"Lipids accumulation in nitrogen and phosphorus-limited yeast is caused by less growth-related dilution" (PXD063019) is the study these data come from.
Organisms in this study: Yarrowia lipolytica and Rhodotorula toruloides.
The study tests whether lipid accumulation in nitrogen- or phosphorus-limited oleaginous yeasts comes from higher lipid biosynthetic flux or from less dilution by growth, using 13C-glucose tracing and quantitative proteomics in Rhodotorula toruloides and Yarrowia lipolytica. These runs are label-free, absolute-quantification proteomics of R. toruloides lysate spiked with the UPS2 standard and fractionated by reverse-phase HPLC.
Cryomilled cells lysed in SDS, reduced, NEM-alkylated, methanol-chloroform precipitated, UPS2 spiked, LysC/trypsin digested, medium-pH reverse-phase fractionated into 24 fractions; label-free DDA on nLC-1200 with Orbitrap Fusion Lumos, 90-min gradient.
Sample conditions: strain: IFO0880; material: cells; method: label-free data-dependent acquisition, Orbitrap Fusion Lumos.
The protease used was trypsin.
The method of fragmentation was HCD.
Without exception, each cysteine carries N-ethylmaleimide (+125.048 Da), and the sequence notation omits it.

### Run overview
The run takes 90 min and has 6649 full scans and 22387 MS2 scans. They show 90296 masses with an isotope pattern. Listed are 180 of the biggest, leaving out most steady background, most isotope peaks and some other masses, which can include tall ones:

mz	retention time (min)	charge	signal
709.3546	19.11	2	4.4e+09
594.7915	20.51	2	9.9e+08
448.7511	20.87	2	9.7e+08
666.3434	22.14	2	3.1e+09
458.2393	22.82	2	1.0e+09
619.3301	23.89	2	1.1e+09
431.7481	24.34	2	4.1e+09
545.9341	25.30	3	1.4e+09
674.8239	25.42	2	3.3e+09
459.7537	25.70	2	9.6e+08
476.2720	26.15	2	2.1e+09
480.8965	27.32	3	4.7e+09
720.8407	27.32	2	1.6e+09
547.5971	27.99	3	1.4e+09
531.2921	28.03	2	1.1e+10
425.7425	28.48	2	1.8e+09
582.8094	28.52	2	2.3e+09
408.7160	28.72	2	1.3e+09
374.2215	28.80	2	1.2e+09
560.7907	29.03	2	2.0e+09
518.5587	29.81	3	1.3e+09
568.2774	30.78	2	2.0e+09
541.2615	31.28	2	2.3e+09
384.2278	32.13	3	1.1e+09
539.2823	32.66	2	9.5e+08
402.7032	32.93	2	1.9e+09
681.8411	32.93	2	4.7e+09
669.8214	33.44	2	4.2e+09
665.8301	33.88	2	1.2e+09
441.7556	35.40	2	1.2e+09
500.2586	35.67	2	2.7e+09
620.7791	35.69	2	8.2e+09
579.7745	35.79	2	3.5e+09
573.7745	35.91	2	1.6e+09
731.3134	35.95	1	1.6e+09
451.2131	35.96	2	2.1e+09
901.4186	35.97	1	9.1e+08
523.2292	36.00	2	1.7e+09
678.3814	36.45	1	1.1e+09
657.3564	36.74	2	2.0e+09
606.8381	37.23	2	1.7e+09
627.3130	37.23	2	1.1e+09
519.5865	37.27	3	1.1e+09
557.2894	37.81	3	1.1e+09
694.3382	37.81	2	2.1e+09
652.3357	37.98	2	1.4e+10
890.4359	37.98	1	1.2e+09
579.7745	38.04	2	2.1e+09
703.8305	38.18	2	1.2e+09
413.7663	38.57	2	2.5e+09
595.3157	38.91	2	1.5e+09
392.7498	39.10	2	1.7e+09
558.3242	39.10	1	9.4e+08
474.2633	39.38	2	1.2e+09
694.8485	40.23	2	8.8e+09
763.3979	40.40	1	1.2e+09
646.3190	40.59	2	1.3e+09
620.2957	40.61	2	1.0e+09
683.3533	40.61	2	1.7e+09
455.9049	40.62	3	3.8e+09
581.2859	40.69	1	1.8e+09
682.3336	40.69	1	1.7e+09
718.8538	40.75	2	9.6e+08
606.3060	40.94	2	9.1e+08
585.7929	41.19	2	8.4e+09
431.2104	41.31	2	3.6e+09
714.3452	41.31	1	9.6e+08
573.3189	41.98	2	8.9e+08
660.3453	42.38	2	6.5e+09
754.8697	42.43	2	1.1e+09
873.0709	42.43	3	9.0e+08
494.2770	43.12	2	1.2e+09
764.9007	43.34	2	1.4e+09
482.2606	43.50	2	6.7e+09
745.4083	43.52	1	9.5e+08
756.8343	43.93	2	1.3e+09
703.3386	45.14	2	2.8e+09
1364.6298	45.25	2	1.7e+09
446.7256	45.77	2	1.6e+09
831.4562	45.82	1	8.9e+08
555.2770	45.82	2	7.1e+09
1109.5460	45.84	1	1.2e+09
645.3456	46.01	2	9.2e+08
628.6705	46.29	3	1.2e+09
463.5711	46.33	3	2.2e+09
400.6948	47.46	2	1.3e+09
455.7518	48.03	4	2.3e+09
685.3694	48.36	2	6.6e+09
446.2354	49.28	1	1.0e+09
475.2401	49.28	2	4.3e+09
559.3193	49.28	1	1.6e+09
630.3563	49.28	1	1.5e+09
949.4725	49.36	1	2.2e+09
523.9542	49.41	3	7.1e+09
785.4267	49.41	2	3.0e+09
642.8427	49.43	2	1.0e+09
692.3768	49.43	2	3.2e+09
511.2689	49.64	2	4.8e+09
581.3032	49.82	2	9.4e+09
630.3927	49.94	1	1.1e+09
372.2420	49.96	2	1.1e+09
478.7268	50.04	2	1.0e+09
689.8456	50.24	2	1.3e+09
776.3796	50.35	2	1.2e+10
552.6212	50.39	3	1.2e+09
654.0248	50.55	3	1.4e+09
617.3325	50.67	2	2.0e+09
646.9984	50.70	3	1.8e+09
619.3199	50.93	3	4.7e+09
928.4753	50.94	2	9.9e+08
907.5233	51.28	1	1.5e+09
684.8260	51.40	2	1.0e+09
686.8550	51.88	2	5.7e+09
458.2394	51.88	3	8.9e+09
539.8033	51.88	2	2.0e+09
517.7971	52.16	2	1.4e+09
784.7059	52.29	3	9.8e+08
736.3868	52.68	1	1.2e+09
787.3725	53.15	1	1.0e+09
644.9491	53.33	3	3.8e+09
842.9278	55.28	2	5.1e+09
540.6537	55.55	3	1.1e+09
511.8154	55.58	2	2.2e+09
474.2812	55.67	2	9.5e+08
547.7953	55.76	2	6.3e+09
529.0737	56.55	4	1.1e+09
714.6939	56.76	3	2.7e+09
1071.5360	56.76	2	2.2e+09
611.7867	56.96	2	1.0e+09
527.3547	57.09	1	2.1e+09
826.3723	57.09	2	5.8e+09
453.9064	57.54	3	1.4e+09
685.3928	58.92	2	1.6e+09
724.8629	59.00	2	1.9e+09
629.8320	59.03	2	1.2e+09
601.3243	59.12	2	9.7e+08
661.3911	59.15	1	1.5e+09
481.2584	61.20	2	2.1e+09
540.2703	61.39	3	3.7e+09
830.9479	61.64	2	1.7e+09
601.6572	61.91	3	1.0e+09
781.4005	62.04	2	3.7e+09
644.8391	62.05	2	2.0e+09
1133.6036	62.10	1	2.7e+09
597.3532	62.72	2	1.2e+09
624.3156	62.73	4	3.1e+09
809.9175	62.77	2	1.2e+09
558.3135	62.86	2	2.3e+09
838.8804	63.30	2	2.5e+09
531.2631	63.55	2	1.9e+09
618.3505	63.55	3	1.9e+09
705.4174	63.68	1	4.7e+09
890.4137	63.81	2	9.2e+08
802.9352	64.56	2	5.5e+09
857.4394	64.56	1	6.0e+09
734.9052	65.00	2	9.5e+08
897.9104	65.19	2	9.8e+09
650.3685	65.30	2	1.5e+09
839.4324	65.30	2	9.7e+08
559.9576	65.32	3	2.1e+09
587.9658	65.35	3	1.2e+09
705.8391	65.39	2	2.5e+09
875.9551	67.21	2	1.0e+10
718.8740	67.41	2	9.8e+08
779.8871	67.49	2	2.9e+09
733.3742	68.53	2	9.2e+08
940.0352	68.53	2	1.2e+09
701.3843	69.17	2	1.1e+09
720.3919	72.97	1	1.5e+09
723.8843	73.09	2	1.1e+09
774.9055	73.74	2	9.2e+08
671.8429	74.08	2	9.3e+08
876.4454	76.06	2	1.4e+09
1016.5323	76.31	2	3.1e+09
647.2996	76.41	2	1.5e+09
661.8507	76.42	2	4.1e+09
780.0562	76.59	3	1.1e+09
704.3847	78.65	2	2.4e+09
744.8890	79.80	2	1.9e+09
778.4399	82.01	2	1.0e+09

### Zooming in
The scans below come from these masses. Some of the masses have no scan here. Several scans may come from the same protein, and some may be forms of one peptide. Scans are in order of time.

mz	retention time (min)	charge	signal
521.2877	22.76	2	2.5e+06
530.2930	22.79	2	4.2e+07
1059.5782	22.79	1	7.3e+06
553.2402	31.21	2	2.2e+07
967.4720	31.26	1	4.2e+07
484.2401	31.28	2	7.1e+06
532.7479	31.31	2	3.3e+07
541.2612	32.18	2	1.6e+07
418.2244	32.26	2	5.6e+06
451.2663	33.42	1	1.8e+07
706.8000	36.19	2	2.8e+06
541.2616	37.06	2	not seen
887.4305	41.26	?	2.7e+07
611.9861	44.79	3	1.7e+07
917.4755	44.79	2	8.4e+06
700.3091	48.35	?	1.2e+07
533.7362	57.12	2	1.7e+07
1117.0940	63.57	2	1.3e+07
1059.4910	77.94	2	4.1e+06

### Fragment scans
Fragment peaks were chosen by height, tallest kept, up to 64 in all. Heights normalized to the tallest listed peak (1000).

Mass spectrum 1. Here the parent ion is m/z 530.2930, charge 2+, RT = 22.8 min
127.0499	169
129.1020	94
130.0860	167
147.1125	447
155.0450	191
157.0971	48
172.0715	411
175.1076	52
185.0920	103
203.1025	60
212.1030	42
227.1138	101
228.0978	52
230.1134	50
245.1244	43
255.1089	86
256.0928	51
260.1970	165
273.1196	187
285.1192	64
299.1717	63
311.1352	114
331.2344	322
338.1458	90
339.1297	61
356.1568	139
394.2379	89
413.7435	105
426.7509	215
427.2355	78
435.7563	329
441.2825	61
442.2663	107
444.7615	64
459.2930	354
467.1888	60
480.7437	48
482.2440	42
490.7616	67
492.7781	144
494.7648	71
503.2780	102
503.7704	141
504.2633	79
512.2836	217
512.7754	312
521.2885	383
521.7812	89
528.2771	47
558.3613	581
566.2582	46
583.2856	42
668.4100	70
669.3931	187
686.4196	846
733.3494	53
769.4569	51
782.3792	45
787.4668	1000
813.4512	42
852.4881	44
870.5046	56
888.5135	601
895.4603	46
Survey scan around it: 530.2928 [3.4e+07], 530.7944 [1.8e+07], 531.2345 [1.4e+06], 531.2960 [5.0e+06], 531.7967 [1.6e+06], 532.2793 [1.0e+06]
Best match: GNTTQVQAIK
Chance of being right: 99%
Protein: BY PROTMAP: gi|472584330|gb|EMS21924.1| protein of 14-3-3 protein family [Rhodosporidium toruloides NP11] gi|647395337|emb|CDR36665.1| RHTO0S02e05248g1_1 [Rhodosporidium toruloides] (FGENESH: predicted gene_8.327, A0A0K3CN55)
Annotated peaks: y1+ 147.1125 | y2+ 260.1970 | y3+ 331.2344 | y4+ 459.2930 | y5+ 558.3613 | y6+ 686.4196 | y7+ 787.4668 | y7++ 394.2379 | y8+ 888.5135 | y8++ 444.7615 | b2+ 172.0715 | b3+ 273.1196 | y1-H2O+ 129.1020 | y1-NH3+ 130.0860 | y4-H2O+ 441.2825 | y4-NH3+ 442.2663 | y6-NH3+ 669.3931 | y7-H2O+ 769.4569 | y8-H2O+ 870.5046 | y8-H2O++ 435.7563 | y9-H2O++ 492.7781 | b2-NH3+ 155.0450 | b3-H2O+ 255.1089 | b3-NH3+ 256.0928 | b4-H2O+ 356.1568 | b6-H2O+ 583.2856 | b8-H2O+ 782.3792 | b9-H2O+ 895.4603 | a3+ 245.1244 | precursor-H2O++ 521.2885 | precursor-NH3++ 521.7812 | int. TT-CO 175.1076 | int. TT-H2O 185.0920 | int. TT 203.1025 | int. TQ-H2O 212.1030 | int. TQ 230.1134 | int. VQA 299.1717

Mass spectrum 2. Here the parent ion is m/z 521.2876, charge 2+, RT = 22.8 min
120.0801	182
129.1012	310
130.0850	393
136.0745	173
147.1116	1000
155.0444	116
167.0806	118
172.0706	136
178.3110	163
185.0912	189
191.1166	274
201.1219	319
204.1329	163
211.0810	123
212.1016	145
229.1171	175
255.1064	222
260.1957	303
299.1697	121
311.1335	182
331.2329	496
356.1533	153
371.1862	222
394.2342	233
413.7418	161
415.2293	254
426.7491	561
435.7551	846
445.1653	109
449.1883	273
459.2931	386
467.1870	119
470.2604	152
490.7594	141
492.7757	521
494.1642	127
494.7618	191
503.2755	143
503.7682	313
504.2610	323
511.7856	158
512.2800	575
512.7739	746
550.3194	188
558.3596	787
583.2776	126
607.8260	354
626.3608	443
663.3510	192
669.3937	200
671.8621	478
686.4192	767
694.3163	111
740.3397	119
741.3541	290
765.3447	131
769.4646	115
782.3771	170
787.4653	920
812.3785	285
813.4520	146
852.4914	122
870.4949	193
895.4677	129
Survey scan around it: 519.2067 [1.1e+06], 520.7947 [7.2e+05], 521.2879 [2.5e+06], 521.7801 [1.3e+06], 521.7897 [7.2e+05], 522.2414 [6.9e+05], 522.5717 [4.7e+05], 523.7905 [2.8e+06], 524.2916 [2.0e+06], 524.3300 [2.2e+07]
Against scan 1, this peptide measures about 18.01 Da lighter. The peaks in common include scan 1's y1+, y2+, y3+, y4+, y5+, y6+, y7+ and y7++. Moved by the same mass, divided by the ion's charge: that scan's b3+ to 255.1064, y8+ to 870.4949, y8++ to 435.7551.
Best match: GNT(-h2o)TQVQAIK
Chance of being right: 85%
Runners-up: other (15%)
Protein: BY PROTMAP: gi|472584330|gb|EMS21924.1| protein of 14-3-3 protein family [Rhodosporidium toruloides NP11] gi|647395337|emb|CDR36665.1| RHTO0S02e05248g1_1 [Rhodosporidium toruloides] (FGENESH: predicted gene_8.327, A0A0K3CN55)
Annotated peaks: y1+ 147.1116 | y2+ 260.1957 | y3+ 331.2329 | y4+ 459.2931 | y5+ 558.3596 | y6+ 686.4192 | y7+ 787.4653 | y7++ 394.2342 | y8+ 870.4949 | y8++ 435.7551 | y9++ 492.7757 | b2+ 172.0706 | b3+ 255.1064 | b4+ 356.1533 | b6+ 583.2776 | b8+ 782.3771 | b9+ 895.4677 | y1-H2O+ 129.1012 | y1-NH3+ 130.0850 | y6-NH3+ 669.3937 | y7-H2O+ 769.4646 | y8-H2O+ 852.4914 | y8-H2O++ 426.7491 | b2-NH3+ 155.0444 | b5-NH3+ 467.1870 | b7-NH3+ 694.3163 | b8-NH3+ 765.3447 | precursor-H2O++ 512.2800 | precursor-NH3++ 512.7739 | int. T(-h2o)T-H2O 167.0806 | int. T(-h2o)T 185.0912 | int. VQA 299.1697

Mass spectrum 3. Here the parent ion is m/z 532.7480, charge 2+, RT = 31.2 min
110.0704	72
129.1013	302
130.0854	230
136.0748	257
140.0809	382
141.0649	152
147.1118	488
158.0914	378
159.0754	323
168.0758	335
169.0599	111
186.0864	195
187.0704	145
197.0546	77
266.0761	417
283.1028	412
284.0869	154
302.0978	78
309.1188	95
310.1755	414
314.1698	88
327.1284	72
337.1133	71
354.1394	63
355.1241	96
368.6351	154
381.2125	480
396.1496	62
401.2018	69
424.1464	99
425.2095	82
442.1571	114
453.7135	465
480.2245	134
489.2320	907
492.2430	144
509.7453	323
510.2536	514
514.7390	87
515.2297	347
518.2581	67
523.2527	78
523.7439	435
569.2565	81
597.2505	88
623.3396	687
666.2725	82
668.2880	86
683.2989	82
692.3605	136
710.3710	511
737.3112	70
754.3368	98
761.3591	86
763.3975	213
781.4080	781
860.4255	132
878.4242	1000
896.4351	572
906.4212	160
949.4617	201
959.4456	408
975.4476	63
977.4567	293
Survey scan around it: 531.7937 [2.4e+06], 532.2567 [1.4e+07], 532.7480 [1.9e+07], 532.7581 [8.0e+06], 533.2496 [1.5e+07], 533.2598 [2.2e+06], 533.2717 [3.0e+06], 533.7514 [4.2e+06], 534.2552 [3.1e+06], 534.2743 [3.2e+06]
Best match: N(-nh3)ADASLEAYK
Chance of being right: 75%
Runners-up: other (25%)
Protein: BY PROTMAP: gi|472584330|gb|EMS21924.1| protein of 14-3-3 protein family [Rhodosporidium toruloides NP11] gi|647395337|emb|CDR36665.1| RHTO0S02e05248g1_1 [Rhodosporidium toruloides] (FGENESH: predicted gene_8.327, A0A0K3CN55), if the peptide is right
Annotated peaks: y1+ 147.1118 | y2+ 310.1755 | y3+ 381.2125 | y4+ 510.2536 | y5+ 623.3396 | y6+ 710.3710 | y7+ 781.4080 | y8+ 896.4351 | b2+ 169.0599 | b3+ 284.0869 | b4+ 355.1241 | b5+ 442.1571 | y1-H2O+ 129.1013 | y1-NH3+ 130.0854 | y4-H2O+ 492.2430 | y6-H2O+ 692.3605 | y7-H2O+ 763.3975 | y8-H2O+ 878.4242 | y9-H2O+ 949.4617 | b3-H2O+ 266.0761 | b4-H2O+ 337.1133 | b5-H2O+ 424.1464 | b7-H2O+ 666.2725 | b8-H2O+ 737.3112 | a2+ 141.0649 | a4+ 327.1284 | precursor-H2O++ 523.7439 | int. AS 159.0754 | int. AD 187.0704 | int. LEA 314.1698 | int. ASLE 401.2018 | immonium Y 136.0748

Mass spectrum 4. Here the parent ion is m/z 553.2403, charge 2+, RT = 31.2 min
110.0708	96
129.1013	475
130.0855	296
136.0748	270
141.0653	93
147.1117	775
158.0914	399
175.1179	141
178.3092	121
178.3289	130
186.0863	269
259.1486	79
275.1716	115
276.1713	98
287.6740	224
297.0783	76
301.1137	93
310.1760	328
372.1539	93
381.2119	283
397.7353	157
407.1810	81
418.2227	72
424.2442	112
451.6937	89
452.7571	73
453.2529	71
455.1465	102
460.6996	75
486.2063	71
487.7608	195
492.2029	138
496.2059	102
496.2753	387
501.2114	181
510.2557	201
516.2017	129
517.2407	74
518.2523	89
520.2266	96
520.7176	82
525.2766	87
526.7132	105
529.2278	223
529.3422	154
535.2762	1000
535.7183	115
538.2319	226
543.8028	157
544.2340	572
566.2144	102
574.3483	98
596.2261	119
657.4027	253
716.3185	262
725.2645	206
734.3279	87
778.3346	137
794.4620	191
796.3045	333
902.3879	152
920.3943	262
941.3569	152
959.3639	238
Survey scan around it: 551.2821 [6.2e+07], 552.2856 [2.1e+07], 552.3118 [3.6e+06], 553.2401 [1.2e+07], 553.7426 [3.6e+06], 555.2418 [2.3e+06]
Best match: no reliable match

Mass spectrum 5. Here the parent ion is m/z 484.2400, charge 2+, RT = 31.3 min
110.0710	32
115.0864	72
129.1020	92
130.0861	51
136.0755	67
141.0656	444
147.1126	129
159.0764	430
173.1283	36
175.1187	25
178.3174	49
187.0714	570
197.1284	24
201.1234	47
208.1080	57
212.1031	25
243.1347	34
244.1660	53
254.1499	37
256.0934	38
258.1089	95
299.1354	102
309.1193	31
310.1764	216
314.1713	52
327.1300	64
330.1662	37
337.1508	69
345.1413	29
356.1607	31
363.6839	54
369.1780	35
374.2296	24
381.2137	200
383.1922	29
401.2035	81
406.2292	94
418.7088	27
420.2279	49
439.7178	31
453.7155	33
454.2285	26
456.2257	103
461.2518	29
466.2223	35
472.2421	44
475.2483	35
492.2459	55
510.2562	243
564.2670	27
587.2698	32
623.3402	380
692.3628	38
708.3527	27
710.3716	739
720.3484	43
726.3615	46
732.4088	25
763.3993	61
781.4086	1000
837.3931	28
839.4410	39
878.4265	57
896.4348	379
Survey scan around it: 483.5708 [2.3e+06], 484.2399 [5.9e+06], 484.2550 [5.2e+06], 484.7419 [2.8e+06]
Best match: ADASLEAYK
Chance of being right: 99%
Protein: BY PROTMAP: gi|472584330|gb|EMS21924.1| protein of 14-3-3 protein family [Rhodosporidium toruloides NP11] gi|647395337|emb|CDR36665.1| RHTO0S02e05248g1_1 [Rhodosporidium toruloides] (FGENESH: predicted gene_8.327, A0A0K3CN55)
Annotated peaks: y1+ 147.1126 | y2+ 310.1764 | y3+ 381.2137 | y4+ 510.2562 | y5+ 623.3402 | y6+ 710.3716 | y7+ 781.4086 | y8+ 896.4348 | b2+ 187.0714 | b3+ 258.1089 | b4+ 345.1413 | b6+ 587.2698 | y1-H2O+ 129.1020 | y1-NH3+ 130.0861 | y4-H2O+ 492.2459 | y6-H2O+ 692.3628 | y7-H2O+ 763.3993 | y8-H2O+ 878.4265 | y8-H2O++ 439.7178 | b4-H2O+ 327.1300 | a2+ 159.0764 | int. SL-CO 173.1283 | int. SL 201.1234 | int. LE 243.1347 | int. LEA 314.1713 | int. SLE 330.1662 | int. ASLE 401.2035 | immonium Y 136.0755

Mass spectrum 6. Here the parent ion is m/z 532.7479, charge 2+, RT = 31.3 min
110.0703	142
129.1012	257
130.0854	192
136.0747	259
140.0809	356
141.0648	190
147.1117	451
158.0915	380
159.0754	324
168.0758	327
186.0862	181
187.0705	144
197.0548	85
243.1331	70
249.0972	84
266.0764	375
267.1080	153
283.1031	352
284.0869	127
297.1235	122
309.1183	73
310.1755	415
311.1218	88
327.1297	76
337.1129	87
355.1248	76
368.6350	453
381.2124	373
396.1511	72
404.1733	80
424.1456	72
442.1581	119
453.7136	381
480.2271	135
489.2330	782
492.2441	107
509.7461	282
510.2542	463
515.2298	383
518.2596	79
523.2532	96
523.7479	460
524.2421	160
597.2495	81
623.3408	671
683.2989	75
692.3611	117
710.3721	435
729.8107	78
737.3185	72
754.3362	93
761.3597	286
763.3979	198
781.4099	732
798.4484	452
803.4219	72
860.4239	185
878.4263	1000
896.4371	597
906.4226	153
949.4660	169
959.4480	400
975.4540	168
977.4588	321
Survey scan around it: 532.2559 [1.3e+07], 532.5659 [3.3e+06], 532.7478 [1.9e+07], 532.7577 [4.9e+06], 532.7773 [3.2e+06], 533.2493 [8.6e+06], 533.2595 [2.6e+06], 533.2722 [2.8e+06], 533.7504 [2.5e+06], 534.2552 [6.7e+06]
Compared with scan 5, the neutral mass is about 97.02 Da heavier. Shared peaks include scan 5's y1+, y2+, y3+, y4+, y5+, y6+, y7+ and y8+. Moved by the same mass: scan 5's b2+ to 284.0869 (b3+ here), b3+ to 355.1248 (b4+ here), b4+ to 442.1581 (b5+ here).
Best match: N(-nh3)ADASLEAYK
Chance of being right: 75%
Runners-up: other (25%)
Protein: BY PROTMAP: gi|472584330|gb|EMS21924.1| protein of 14-3-3 protein family [Rhodosporidium toruloides NP11] gi|647395337|emb|CDR36665.1| RHTO0S02e05248g1_1 [Rhodosporidium toruloides] (FGENESH: predicted gene_8.327, A0A0K3CN55), if the peptide is right
Annotated peaks: y1+ 147.1117 | y2+ 310.1755 | y3+ 381.2124 | y4+ 510.2542 | y5+ 623.3408 | y6+ 710.3721 | y7+ 781.4099 | y8+ 896.4371 | b3+ 284.0869 | b4+ 355.1248 | b5+ 442.1581 | y1-H2O+ 129.1012 | y1-NH3+ 130.0854 | y4-H2O+ 492.2441 | y6-H2O+ 692.3611 | y7-H2O+ 763.3979 | y8-H2O+ 878.4263 | y9-H2O+ 949.4660 | b3-H2O+ 266.0764 | b4-H2O+ 337.1129 | b5-H2O+ 424.1456 | b8-H2O+ 737.3185 | a2+ 141.0648 | a4+ 327.1297 | precursor-H2O++ 523.7479 | precursor-NH3++ 524.2421 | int. AS 159.0754 | int. AD 187.0705 | int. LE 243.1331 | immonium Y 136.0747

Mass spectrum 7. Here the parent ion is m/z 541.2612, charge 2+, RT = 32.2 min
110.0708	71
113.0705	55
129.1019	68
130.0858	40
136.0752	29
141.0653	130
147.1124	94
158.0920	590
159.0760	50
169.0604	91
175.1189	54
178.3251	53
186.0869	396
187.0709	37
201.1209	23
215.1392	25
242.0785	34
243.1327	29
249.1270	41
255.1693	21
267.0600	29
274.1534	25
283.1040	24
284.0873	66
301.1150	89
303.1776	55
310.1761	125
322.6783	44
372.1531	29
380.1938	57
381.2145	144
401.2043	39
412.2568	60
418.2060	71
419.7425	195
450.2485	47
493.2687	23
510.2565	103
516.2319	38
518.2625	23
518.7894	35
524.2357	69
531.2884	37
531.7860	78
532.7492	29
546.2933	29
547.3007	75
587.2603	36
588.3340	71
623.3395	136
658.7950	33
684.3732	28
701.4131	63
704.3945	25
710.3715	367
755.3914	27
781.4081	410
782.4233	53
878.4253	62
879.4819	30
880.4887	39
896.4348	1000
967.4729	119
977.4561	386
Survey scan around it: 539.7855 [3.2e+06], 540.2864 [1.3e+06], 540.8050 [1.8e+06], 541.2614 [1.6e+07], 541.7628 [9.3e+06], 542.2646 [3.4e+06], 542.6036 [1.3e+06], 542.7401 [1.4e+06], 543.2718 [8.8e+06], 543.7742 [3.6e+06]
Compared with scan 5, the neutral mass is about 114.04 Da heavier. Shared peaks include scan 5's y1+, y2+, y3+, y4+, y5+, y6+, y7+ and y8+. Shifted by that mass: that scan's b2+ to 301.1150 (b3+ here), b3+ to 372.1531 (b4+ here).
Best match: NADASLEAYK
Chance of being right: 99%
Protein: BY PROTMAP: gi|472584330|gb|EMS21924.1| protein of 14-3-3 protein family [Rhodosporidium toruloides NP11] gi|647395337|emb|CDR36665.1| RHTO0S02e05248g1_1 [Rhodosporidium toruloides] (FGENESH: predicted gene_8.327, A0A0K3CN55)
Annotated peaks: y1+ 147.1124 | y2+ 310.1761 | y3+ 381.2145 | y4+ 510.2565 | y5+ 623.3395 | y6+ 710.3715 | y7+ 781.4081 | y8+ 896.4348 | y9+ 967.4729 | b2+ 186.0869 | b3+ 301.1150 | b4+ 372.1531 | y1-H2O+ 129.1019 | y1-NH3+ 130.0858 | y8-H2O+ 878.4253 | b2-NH3+ 169.0604 | b3-H2O+ 283.1040 | b3-NH3+ 284.0873 | a2+ 158.0920 | precursor-NH3++ 532.7492 | int. AS-H2O 141.0653 | int. AS 159.0760 | int. AD 187.0709 | int. LE-CO 215.1392 | int. LE 243.1327 | int. ASLE 401.2043 | immonium Y 136.0752

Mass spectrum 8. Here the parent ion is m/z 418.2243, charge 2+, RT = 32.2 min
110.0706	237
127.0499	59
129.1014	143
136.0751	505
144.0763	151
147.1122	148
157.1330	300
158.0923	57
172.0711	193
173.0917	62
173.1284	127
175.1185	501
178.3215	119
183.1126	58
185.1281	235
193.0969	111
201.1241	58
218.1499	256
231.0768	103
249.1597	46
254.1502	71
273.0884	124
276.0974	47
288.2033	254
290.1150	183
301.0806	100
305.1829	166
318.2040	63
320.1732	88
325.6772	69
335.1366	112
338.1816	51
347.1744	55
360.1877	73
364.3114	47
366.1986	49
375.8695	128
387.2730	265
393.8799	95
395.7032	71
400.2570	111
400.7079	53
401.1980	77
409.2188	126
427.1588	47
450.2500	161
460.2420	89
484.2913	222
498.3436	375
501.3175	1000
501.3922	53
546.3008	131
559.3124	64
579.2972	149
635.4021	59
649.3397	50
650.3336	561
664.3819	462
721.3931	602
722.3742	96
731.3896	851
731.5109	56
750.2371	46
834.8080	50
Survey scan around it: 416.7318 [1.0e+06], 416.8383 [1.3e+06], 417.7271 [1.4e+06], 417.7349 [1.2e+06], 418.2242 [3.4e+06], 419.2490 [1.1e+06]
Best match: NGYNVLR
Chance of being right: 99%
Protein: arginine--tRNA ligase (FGENESH: predicted gene_12.5, A0A0K3CJX9)
Annotated peaks: y1+ 175.1185 | y2+ 288.2033 | y3+ 387.2730 | y4+ 501.3175 | y5+ 664.3819 | y6+ 721.3931 | b2+ 172.0711 | b3+ 335.1366 | y1-NH3+ 158.0923 | y4-NH3+ 484.2913 | a2+ 144.0763 | precursor-H2O++ 409.2188 | immonium Y 136.0751

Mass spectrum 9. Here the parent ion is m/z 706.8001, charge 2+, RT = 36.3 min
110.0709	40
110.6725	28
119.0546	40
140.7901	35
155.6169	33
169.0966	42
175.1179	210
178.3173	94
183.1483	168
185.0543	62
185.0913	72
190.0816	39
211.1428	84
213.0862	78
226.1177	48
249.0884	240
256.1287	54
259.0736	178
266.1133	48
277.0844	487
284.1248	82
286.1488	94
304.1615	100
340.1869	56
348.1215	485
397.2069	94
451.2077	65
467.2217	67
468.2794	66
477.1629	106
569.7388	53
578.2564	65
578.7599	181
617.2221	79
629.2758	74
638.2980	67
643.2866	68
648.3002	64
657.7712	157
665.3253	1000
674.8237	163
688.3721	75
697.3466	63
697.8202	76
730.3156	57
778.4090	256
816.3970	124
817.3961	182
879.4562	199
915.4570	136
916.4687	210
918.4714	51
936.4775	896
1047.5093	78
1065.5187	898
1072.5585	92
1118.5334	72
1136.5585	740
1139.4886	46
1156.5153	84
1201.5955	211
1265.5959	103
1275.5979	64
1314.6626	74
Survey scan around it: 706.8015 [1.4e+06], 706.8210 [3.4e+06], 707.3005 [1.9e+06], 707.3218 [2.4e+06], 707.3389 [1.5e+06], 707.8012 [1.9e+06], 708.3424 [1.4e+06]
Best match: unknown
Some peaks fit a peptide that may have been co-isolated: M(ox)EAEGTLPTYER [z=2] - y1+ 175.1179 | b2+ 277.0844 | y2+ 304.1615 | b3+ 348.1215 | y3+ 467.2217 | b4+ 477.1629 | y5+ 665.3253 | y6+ 778.4090 | y7+ 879.4562 | y8+ 936.4775 | y9+ 1065.5187 | y10+ 1136.5585 | y11+ 1265.5959

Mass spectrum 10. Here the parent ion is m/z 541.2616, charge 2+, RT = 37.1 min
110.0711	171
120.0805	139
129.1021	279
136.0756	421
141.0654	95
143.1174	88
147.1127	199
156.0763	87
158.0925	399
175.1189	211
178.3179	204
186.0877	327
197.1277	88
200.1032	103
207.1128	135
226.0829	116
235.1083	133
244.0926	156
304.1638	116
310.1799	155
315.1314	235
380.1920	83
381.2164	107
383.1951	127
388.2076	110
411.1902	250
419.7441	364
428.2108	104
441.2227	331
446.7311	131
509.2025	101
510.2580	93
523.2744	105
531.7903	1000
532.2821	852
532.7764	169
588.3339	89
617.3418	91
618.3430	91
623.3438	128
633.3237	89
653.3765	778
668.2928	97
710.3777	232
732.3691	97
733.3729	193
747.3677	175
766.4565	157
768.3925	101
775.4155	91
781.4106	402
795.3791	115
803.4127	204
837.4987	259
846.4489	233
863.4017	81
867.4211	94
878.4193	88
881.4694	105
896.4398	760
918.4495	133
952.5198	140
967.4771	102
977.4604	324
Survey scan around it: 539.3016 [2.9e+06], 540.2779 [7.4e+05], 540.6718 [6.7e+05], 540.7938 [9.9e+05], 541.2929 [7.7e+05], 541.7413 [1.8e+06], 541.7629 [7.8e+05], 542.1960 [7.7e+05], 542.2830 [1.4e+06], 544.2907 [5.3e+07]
Same precursor as scan 7, but 5 min later. The peaks in common include scan 7's y2+, y3+, y4+, y5+, y6+, y7+, y8+ and y9+.
Best match: NADASLEAYK
Chance of being right: 99%
Protein: BY PROTMAP: gi|472584330|gb|EMS21924.1| protein of 14-3-3 protein family [Rhodosporidium toruloides NP11] gi|647395337|emb|CDR36665.1| RHTO0S02e05248g1_1 [Rhodosporidium toruloides] (FGENESH: predicted gene_8.327, A0A0K3CN55)
Annotated peaks: y1+ 147.1127 | y2+ 310.1799 | y3+ 381.2164 | y4+ 510.2580 | y5+ 623.3438 | y6+ 710.3777 | y7+ 781.4106 | y8+ 896.4398 | y9+ 967.4771 | b2+ 186.0877 | y1-H2O+ 129.1021 | y8-H2O+ 878.4193 | a2+ 158.0925 | immonium Y 136.0756

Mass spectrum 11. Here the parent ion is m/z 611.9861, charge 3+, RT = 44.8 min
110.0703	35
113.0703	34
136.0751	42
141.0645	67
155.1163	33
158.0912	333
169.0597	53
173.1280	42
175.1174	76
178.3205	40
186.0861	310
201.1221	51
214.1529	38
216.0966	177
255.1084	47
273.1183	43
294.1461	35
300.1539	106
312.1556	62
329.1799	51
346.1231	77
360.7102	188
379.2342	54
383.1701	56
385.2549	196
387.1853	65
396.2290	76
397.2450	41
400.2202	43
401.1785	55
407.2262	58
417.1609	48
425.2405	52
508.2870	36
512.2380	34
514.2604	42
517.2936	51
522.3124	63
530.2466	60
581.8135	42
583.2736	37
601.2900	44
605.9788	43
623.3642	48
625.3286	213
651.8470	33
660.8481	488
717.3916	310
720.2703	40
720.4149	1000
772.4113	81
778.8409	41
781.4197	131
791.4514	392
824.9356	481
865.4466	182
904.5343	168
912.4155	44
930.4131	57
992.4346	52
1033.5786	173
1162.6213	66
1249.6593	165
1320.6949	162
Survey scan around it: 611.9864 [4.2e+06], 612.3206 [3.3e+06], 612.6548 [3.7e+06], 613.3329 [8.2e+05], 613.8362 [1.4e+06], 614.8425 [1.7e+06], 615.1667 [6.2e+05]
Best match: NASQIASQ(deam)ELAPTHPIR
Chance of being right: 99%
Protein: BY PROTMAP: gi|472584330|gb|EMS21924.1| protein of 14-3-3 protein family [Rhodosporidium toruloides NP11] gi|647395337|emb|CDR36665.1| RHTO0S02e05248g1_1 [Rhodosporidium toruloides] (FGENESH: predicted gene_8.327, A0A0K3CN55)
Annotated peaks: y1+ 175.1174 | y3+ 385.2549 | y4+ 522.3124 | y5+ 623.3642 | y6+ 720.4149 | y6++ 360.7102 | y7+ 791.4514 | y7++ 396.2290 | y8+ 904.5343 | y9+ 1033.5786 | y9++ 517.2936 | y10+ 1162.6213 | y10++ 581.8135 | y11+ 1249.6593 | y11++ 625.3286 | y12+ 1320.6949 | y12++ 660.8481 | y13++ 717.3916 | y14++ 781.4197 | y15++ 824.9356 | b2+ 186.0861 | b3+ 273.1183 | b4+ 401.1785 | b5+ 514.2604 | b9+ 930.4131 | y9-H2O++ 508.2870 | y12-H2O++ 651.8470 | y14-H2O++ 772.4113 | b2-NH3+ 169.0597 | b3-H2O+ 255.1084 | b4-H2O+ 383.1701 | a2+ 158.0912 | precursor-H2O+++ 605.9788 | int. SQ 216.0966 | int. SQI 329.1799 | int. SQ(deam)E 346.1231 | int. ASQI 400.2202 | int. ASQ(deam)E 417.1609 | immonium H 110.0703

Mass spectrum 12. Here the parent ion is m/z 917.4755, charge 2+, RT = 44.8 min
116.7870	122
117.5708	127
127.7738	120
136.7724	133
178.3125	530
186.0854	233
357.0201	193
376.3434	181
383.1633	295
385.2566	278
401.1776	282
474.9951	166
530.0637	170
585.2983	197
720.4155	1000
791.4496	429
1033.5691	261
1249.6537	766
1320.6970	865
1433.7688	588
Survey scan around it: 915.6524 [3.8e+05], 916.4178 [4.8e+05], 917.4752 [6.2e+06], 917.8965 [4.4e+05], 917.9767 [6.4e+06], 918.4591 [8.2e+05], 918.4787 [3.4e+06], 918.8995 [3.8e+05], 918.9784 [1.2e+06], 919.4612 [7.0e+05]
Same neutral mass as scan 11, in a different charge state and at about the same time. Shared peaks include that scan's b2+, b4+, y3+, y6+, y7+, y9+, y11+ and y12+.
Best match: NASQIASQ(deam)ELAPTHPIR
Chance of being right: 95%
Protein: BY PROTMAP: gi|472584330|gb|EMS21924.1| protein of 14-3-3 protein family [Rhodosporidium toruloides NP11] gi|647395337|emb|CDR36665.1| RHTO0S02e05248g1_1 [Rhodosporidium toruloides] (FGENESH: predicted gene_8.327, A0A0K3CN55)
Annotated peaks: y3+ 385.2566 | y6+ 720.4155 | y7+ 791.4496 | y9+ 1033.5691 | y11+ 1249.6537 | y12+ 1320.6970 | y13+ 1433.7688 | b2+ 186.0854 | b4+ 401.1776 | b6+ 585.2983 | b4-H2O+ 383.1633

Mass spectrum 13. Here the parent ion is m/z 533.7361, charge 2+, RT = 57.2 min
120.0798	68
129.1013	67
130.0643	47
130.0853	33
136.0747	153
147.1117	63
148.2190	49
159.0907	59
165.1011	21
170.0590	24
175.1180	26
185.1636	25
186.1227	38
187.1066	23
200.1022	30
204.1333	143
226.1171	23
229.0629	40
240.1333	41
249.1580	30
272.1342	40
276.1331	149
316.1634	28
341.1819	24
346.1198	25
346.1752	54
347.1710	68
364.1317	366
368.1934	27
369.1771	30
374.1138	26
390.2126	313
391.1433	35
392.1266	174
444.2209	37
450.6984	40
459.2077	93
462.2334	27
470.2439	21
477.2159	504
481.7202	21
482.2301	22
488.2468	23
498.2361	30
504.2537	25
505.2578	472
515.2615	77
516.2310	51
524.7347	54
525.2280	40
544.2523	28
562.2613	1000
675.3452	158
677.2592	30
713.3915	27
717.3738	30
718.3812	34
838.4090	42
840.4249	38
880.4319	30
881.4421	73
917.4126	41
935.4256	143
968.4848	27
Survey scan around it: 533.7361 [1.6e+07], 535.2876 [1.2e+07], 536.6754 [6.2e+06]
Best match: MN(-nh3)YLGDWGK
Chance of being right: 75%
Runners-up: other (25%)
Protein: arginine--tRNA ligase (FGENESH: predicted gene_12.5, A0A0K3CJX9), if the peptide is right
Annotated peaks: y1+ 147.1117 | y2+ 204.1333 | y3+ 390.2126 | y5+ 562.2613 | y6+ 675.3452 | y7+ 838.4090 | y8+ 935.4256 | b2+ 229.0629 | b3+ 392.1266 | b6+ 677.2592 | y1-H2O+ 129.1013 | y1-NH3+ 130.0853 | y2-H2O+ 186.1227 | y2-NH3+ 187.1066 | y5-H2O+ 544.2523 | y8-H2O+ 917.4126 | y8-H2O++ 459.2077 | b3-H2O+ 374.1138 | a3+ 364.1317 | precursor-H2O++ 524.7347 | precursor-NH3++ 525.2280 | immonium Y 136.0747 | immonium W 159.0907

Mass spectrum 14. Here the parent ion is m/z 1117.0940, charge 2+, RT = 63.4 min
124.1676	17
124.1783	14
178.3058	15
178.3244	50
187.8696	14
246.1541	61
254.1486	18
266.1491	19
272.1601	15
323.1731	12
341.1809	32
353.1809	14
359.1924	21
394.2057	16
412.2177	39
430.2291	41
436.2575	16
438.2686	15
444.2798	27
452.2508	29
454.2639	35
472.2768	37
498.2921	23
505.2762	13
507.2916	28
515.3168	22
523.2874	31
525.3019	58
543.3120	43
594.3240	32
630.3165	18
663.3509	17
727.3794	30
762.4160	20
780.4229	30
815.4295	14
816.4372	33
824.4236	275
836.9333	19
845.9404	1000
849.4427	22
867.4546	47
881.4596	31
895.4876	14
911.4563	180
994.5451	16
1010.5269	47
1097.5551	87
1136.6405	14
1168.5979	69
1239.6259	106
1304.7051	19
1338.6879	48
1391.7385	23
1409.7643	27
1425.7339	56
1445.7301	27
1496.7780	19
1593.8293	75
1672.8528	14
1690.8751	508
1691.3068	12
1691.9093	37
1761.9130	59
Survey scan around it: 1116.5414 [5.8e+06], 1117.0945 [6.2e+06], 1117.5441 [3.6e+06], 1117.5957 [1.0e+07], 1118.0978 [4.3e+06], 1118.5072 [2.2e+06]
Best match: LASSLAPPASVAASVSPPPTADAR
Chance of being right: 99%
Protein: Proteophosphoglycan ppg4 (AAT19DRAFT_14366, A0A2T0ABF4)
Annotated peaks: y2+ 246.1541 | y6+ 630.3165 | y7+ 727.3794 | y8+ 824.4236 | y9+ 911.4563 | y10+ 1010.5269 | y11+ 1097.5551 | y12+ 1168.5979 | y13+ 1239.6259 | y14+ 1338.6879 | y15+ 1425.7339 | y16+ 1496.7780 | y17+ 1593.8293 | y18+ 1690.8751 | y18++ 845.9404 | y19+ 1761.9130 | y19++ 881.4596 | b3+ 272.1601 | b4+ 359.1924 | b5+ 472.2768 | b6+ 543.3120 | b10+ 895.4876 | b11+ 994.5451 | b13+ 1136.6405 | b16+ 1409.7643 | y18-H2O+ 1672.8528 | y18-H2O++ 836.9333 | b3-H2O+ 254.1486 | b4-H2O+ 341.1809 | b5-H2O+ 454.2639 | b6-H2O+ 525.3019 | b15-H2O+ 1304.7051 | b16-H2O+ 1391.7385 | a5+ 444.2798 | a6+ 515.3168 | int. APP 266.1491 | int. PPAS 353.1809 | int. PPASV 452.2508 | int. PPASVA 523.2874

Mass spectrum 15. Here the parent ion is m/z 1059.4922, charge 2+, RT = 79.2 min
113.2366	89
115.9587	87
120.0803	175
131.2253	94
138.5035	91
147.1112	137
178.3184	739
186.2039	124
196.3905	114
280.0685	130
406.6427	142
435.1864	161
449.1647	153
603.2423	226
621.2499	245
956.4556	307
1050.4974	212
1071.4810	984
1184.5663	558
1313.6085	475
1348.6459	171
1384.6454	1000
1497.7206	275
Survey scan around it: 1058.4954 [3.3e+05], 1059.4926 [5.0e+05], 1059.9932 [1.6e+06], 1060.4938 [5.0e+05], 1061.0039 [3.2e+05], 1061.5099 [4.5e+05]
Best match: TAFDDAIAELDTLSEESYK
Chance of being right: 90%
Protein: BY PROTMAP: gi|472584330|gb|EMS21924.1| protein of 14-3-3 protein family [Rhodosporidium toruloides NP11] gi|647395337|emb|CDR36665.1| RHTO0S02e05248g1_1 [Rhodosporidium toruloides] (FGENESH: predicted gene_8.327, A0A0K3CN55)
Annotated peaks: y1+ 147.1112 | y8+ 956.4556 | y9+ 1071.4810 | y10+ 1184.5663 | y11+ 1313.6085 | y12+ 1384.6454 | y13+ 1497.7206 | b4+ 435.1864 | b6+ 621.2499 | b6-H2O+ 603.2423 | int. AFDD 449.1647 | immonium F 120.0803

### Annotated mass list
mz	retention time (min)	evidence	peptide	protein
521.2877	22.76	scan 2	GNT(-h2o)TQVQAIK	BY PROTMAP: gi|472584330|gb|EMS21924.1| protein of 14-3-3 protein family [Rhodosporidium toruloides NP11] gi|647395337|emb|CDR36665.1| RHTO0S02e05248g1_1 [Rhodosporidium toruloides] (A0A0K3CN55)
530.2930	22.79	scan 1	GNTTQVQAIK	BY PROTMAP: gi|472584330|gb|EMS21924.1| protein of 14-3-3 protein family [Rhodosporidium toruloides NP11] gi|647395337|emb|CDR36665.1| RHTO0S02e05248g1_1 [Rhodosporidium toruloides] (A0A0K3CN55)
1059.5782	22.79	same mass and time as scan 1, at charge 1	GNTTQVQAIK	BY PROTMAP: gi|472584330|gb|EMS21924.1| protein of 14-3-3 protein family [Rhodosporidium toruloides NP11] gi|647395337|emb|CDR36665.1| RHTO0S02e05248g1_1 [Rhodosporidium toruloides] (A0A0K3CN55)
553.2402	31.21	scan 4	not assigned	-
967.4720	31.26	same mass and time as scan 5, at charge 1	ADASLEAYK	BY PROTMAP: gi|472584330|gb|EMS21924.1| protein of 14-3-3 protein family [Rhodosporidium toruloides NP11] gi|647395337|emb|CDR36665.1| RHTO0S02e05248g1_1 [Rhodosporidium toruloides] (A0A0K3CN55)
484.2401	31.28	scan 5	ADASLEAYK	BY PROTMAP: gi|472584330|gb|EMS21924.1| protein of 14-3-3 protein family [Rhodosporidium toruloides NP11] gi|647395337|emb|CDR36665.1| RHTO0S02e05248g1_1 [Rhodosporidium toruloides] (A0A0K3CN55)
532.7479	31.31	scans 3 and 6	N(-nh3)ADASLEAYK (uncertain)	BY PROTMAP: gi|472584330|gb|EMS21924.1| protein of 14-3-3 protein family [Rhodosporidium toruloides NP11] gi|647395337|emb|CDR36665.1| RHTO0S02e05248g1_1 [Rhodosporidium toruloides] (A0A0K3CN55), if the peptide is right
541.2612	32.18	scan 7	NADASLEAYK	BY PROTMAP: gi|472584330|gb|EMS21924.1| protein of 14-3-3 protein family [Rhodosporidium toruloides NP11] gi|647395337|emb|CDR36665.1| RHTO0S02e05248g1_1 [Rhodosporidium toruloides] (A0A0K3CN55)
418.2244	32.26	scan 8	NGYNVLR	arginine--tRNA ligase (A0A0K3CJX9)
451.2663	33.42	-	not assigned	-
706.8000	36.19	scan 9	not assigned	-
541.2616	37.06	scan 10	NADASLEAYK	BY PROTMAP: gi|472584330|gb|EMS21924.1| protein of 14-3-3 protein family [Rhodosporidium toruloides NP11] gi|647395337|emb|CDR36665.1| RHTO0S02e05248g1_1 [Rhodosporidium toruloides] (A0A0K3CN55)
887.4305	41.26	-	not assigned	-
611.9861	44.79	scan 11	NASQIASQ(deam)ELAPTHPIR	BY PROTMAP: gi|472584330|gb|EMS21924.1| protein of 14-3-3 protein family [Rhodosporidium toruloides NP11] gi|647395337|emb|CDR36665.1| RHTO0S02e05248g1_1 [Rhodosporidium toruloides] (A0A0K3CN55)
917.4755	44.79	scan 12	NASQIASQ(deam)ELAPTHPIR	BY PROTMAP: gi|472584330|gb|EMS21924.1| protein of 14-3-3 protein family [Rhodosporidium toruloides NP11] gi|647395337|emb|CDR36665.1| RHTO0S02e05248g1_1 [Rhodosporidium toruloides] (A0A0K3CN55)
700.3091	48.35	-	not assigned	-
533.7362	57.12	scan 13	MN(-nh3)YLGDWGK (uncertain)	arginine--tRNA ligase (A0A0K3CJX9), if the peptide is right
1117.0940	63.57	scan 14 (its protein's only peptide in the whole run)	LASSLAPPASVAASVSPPPTADAR	Proteophosphoglycan ppg4 (A0A2T0ABF4) (rests on one peptide)
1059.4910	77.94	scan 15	TAFDDAIAELDTLSEESYK	BY PROTMAP: gi|472584330|gb|EMS21924.1| protein of 14-3-3 protein family [Rhodosporidium toruloides NP11] gi|647395337|emb|CDR36665.1| RHTO0S02e05248g1_1 [Rhodosporidium toruloides] (A0A0K3CN55)

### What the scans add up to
- Scans 1, 2, 5, 7, 10, 11, 12 and 15: 5 peptides of BY PROTMAP: gi|472584330|gb|EMS21924.1| protein of 14-3-3 protein family [Rhodosporidium toruloides NP11] gi|647395337|emb|CDR36665.1| RHTO0S02e05248g1_1 [Rhodosporidium toruloides] (FGENESH: predicted gene_8.327, A0A0K3CN55). These scans cover residues 77-86, 147-173 and 200-218 of its 233 residues. Scans 3 and 6 may belong here too.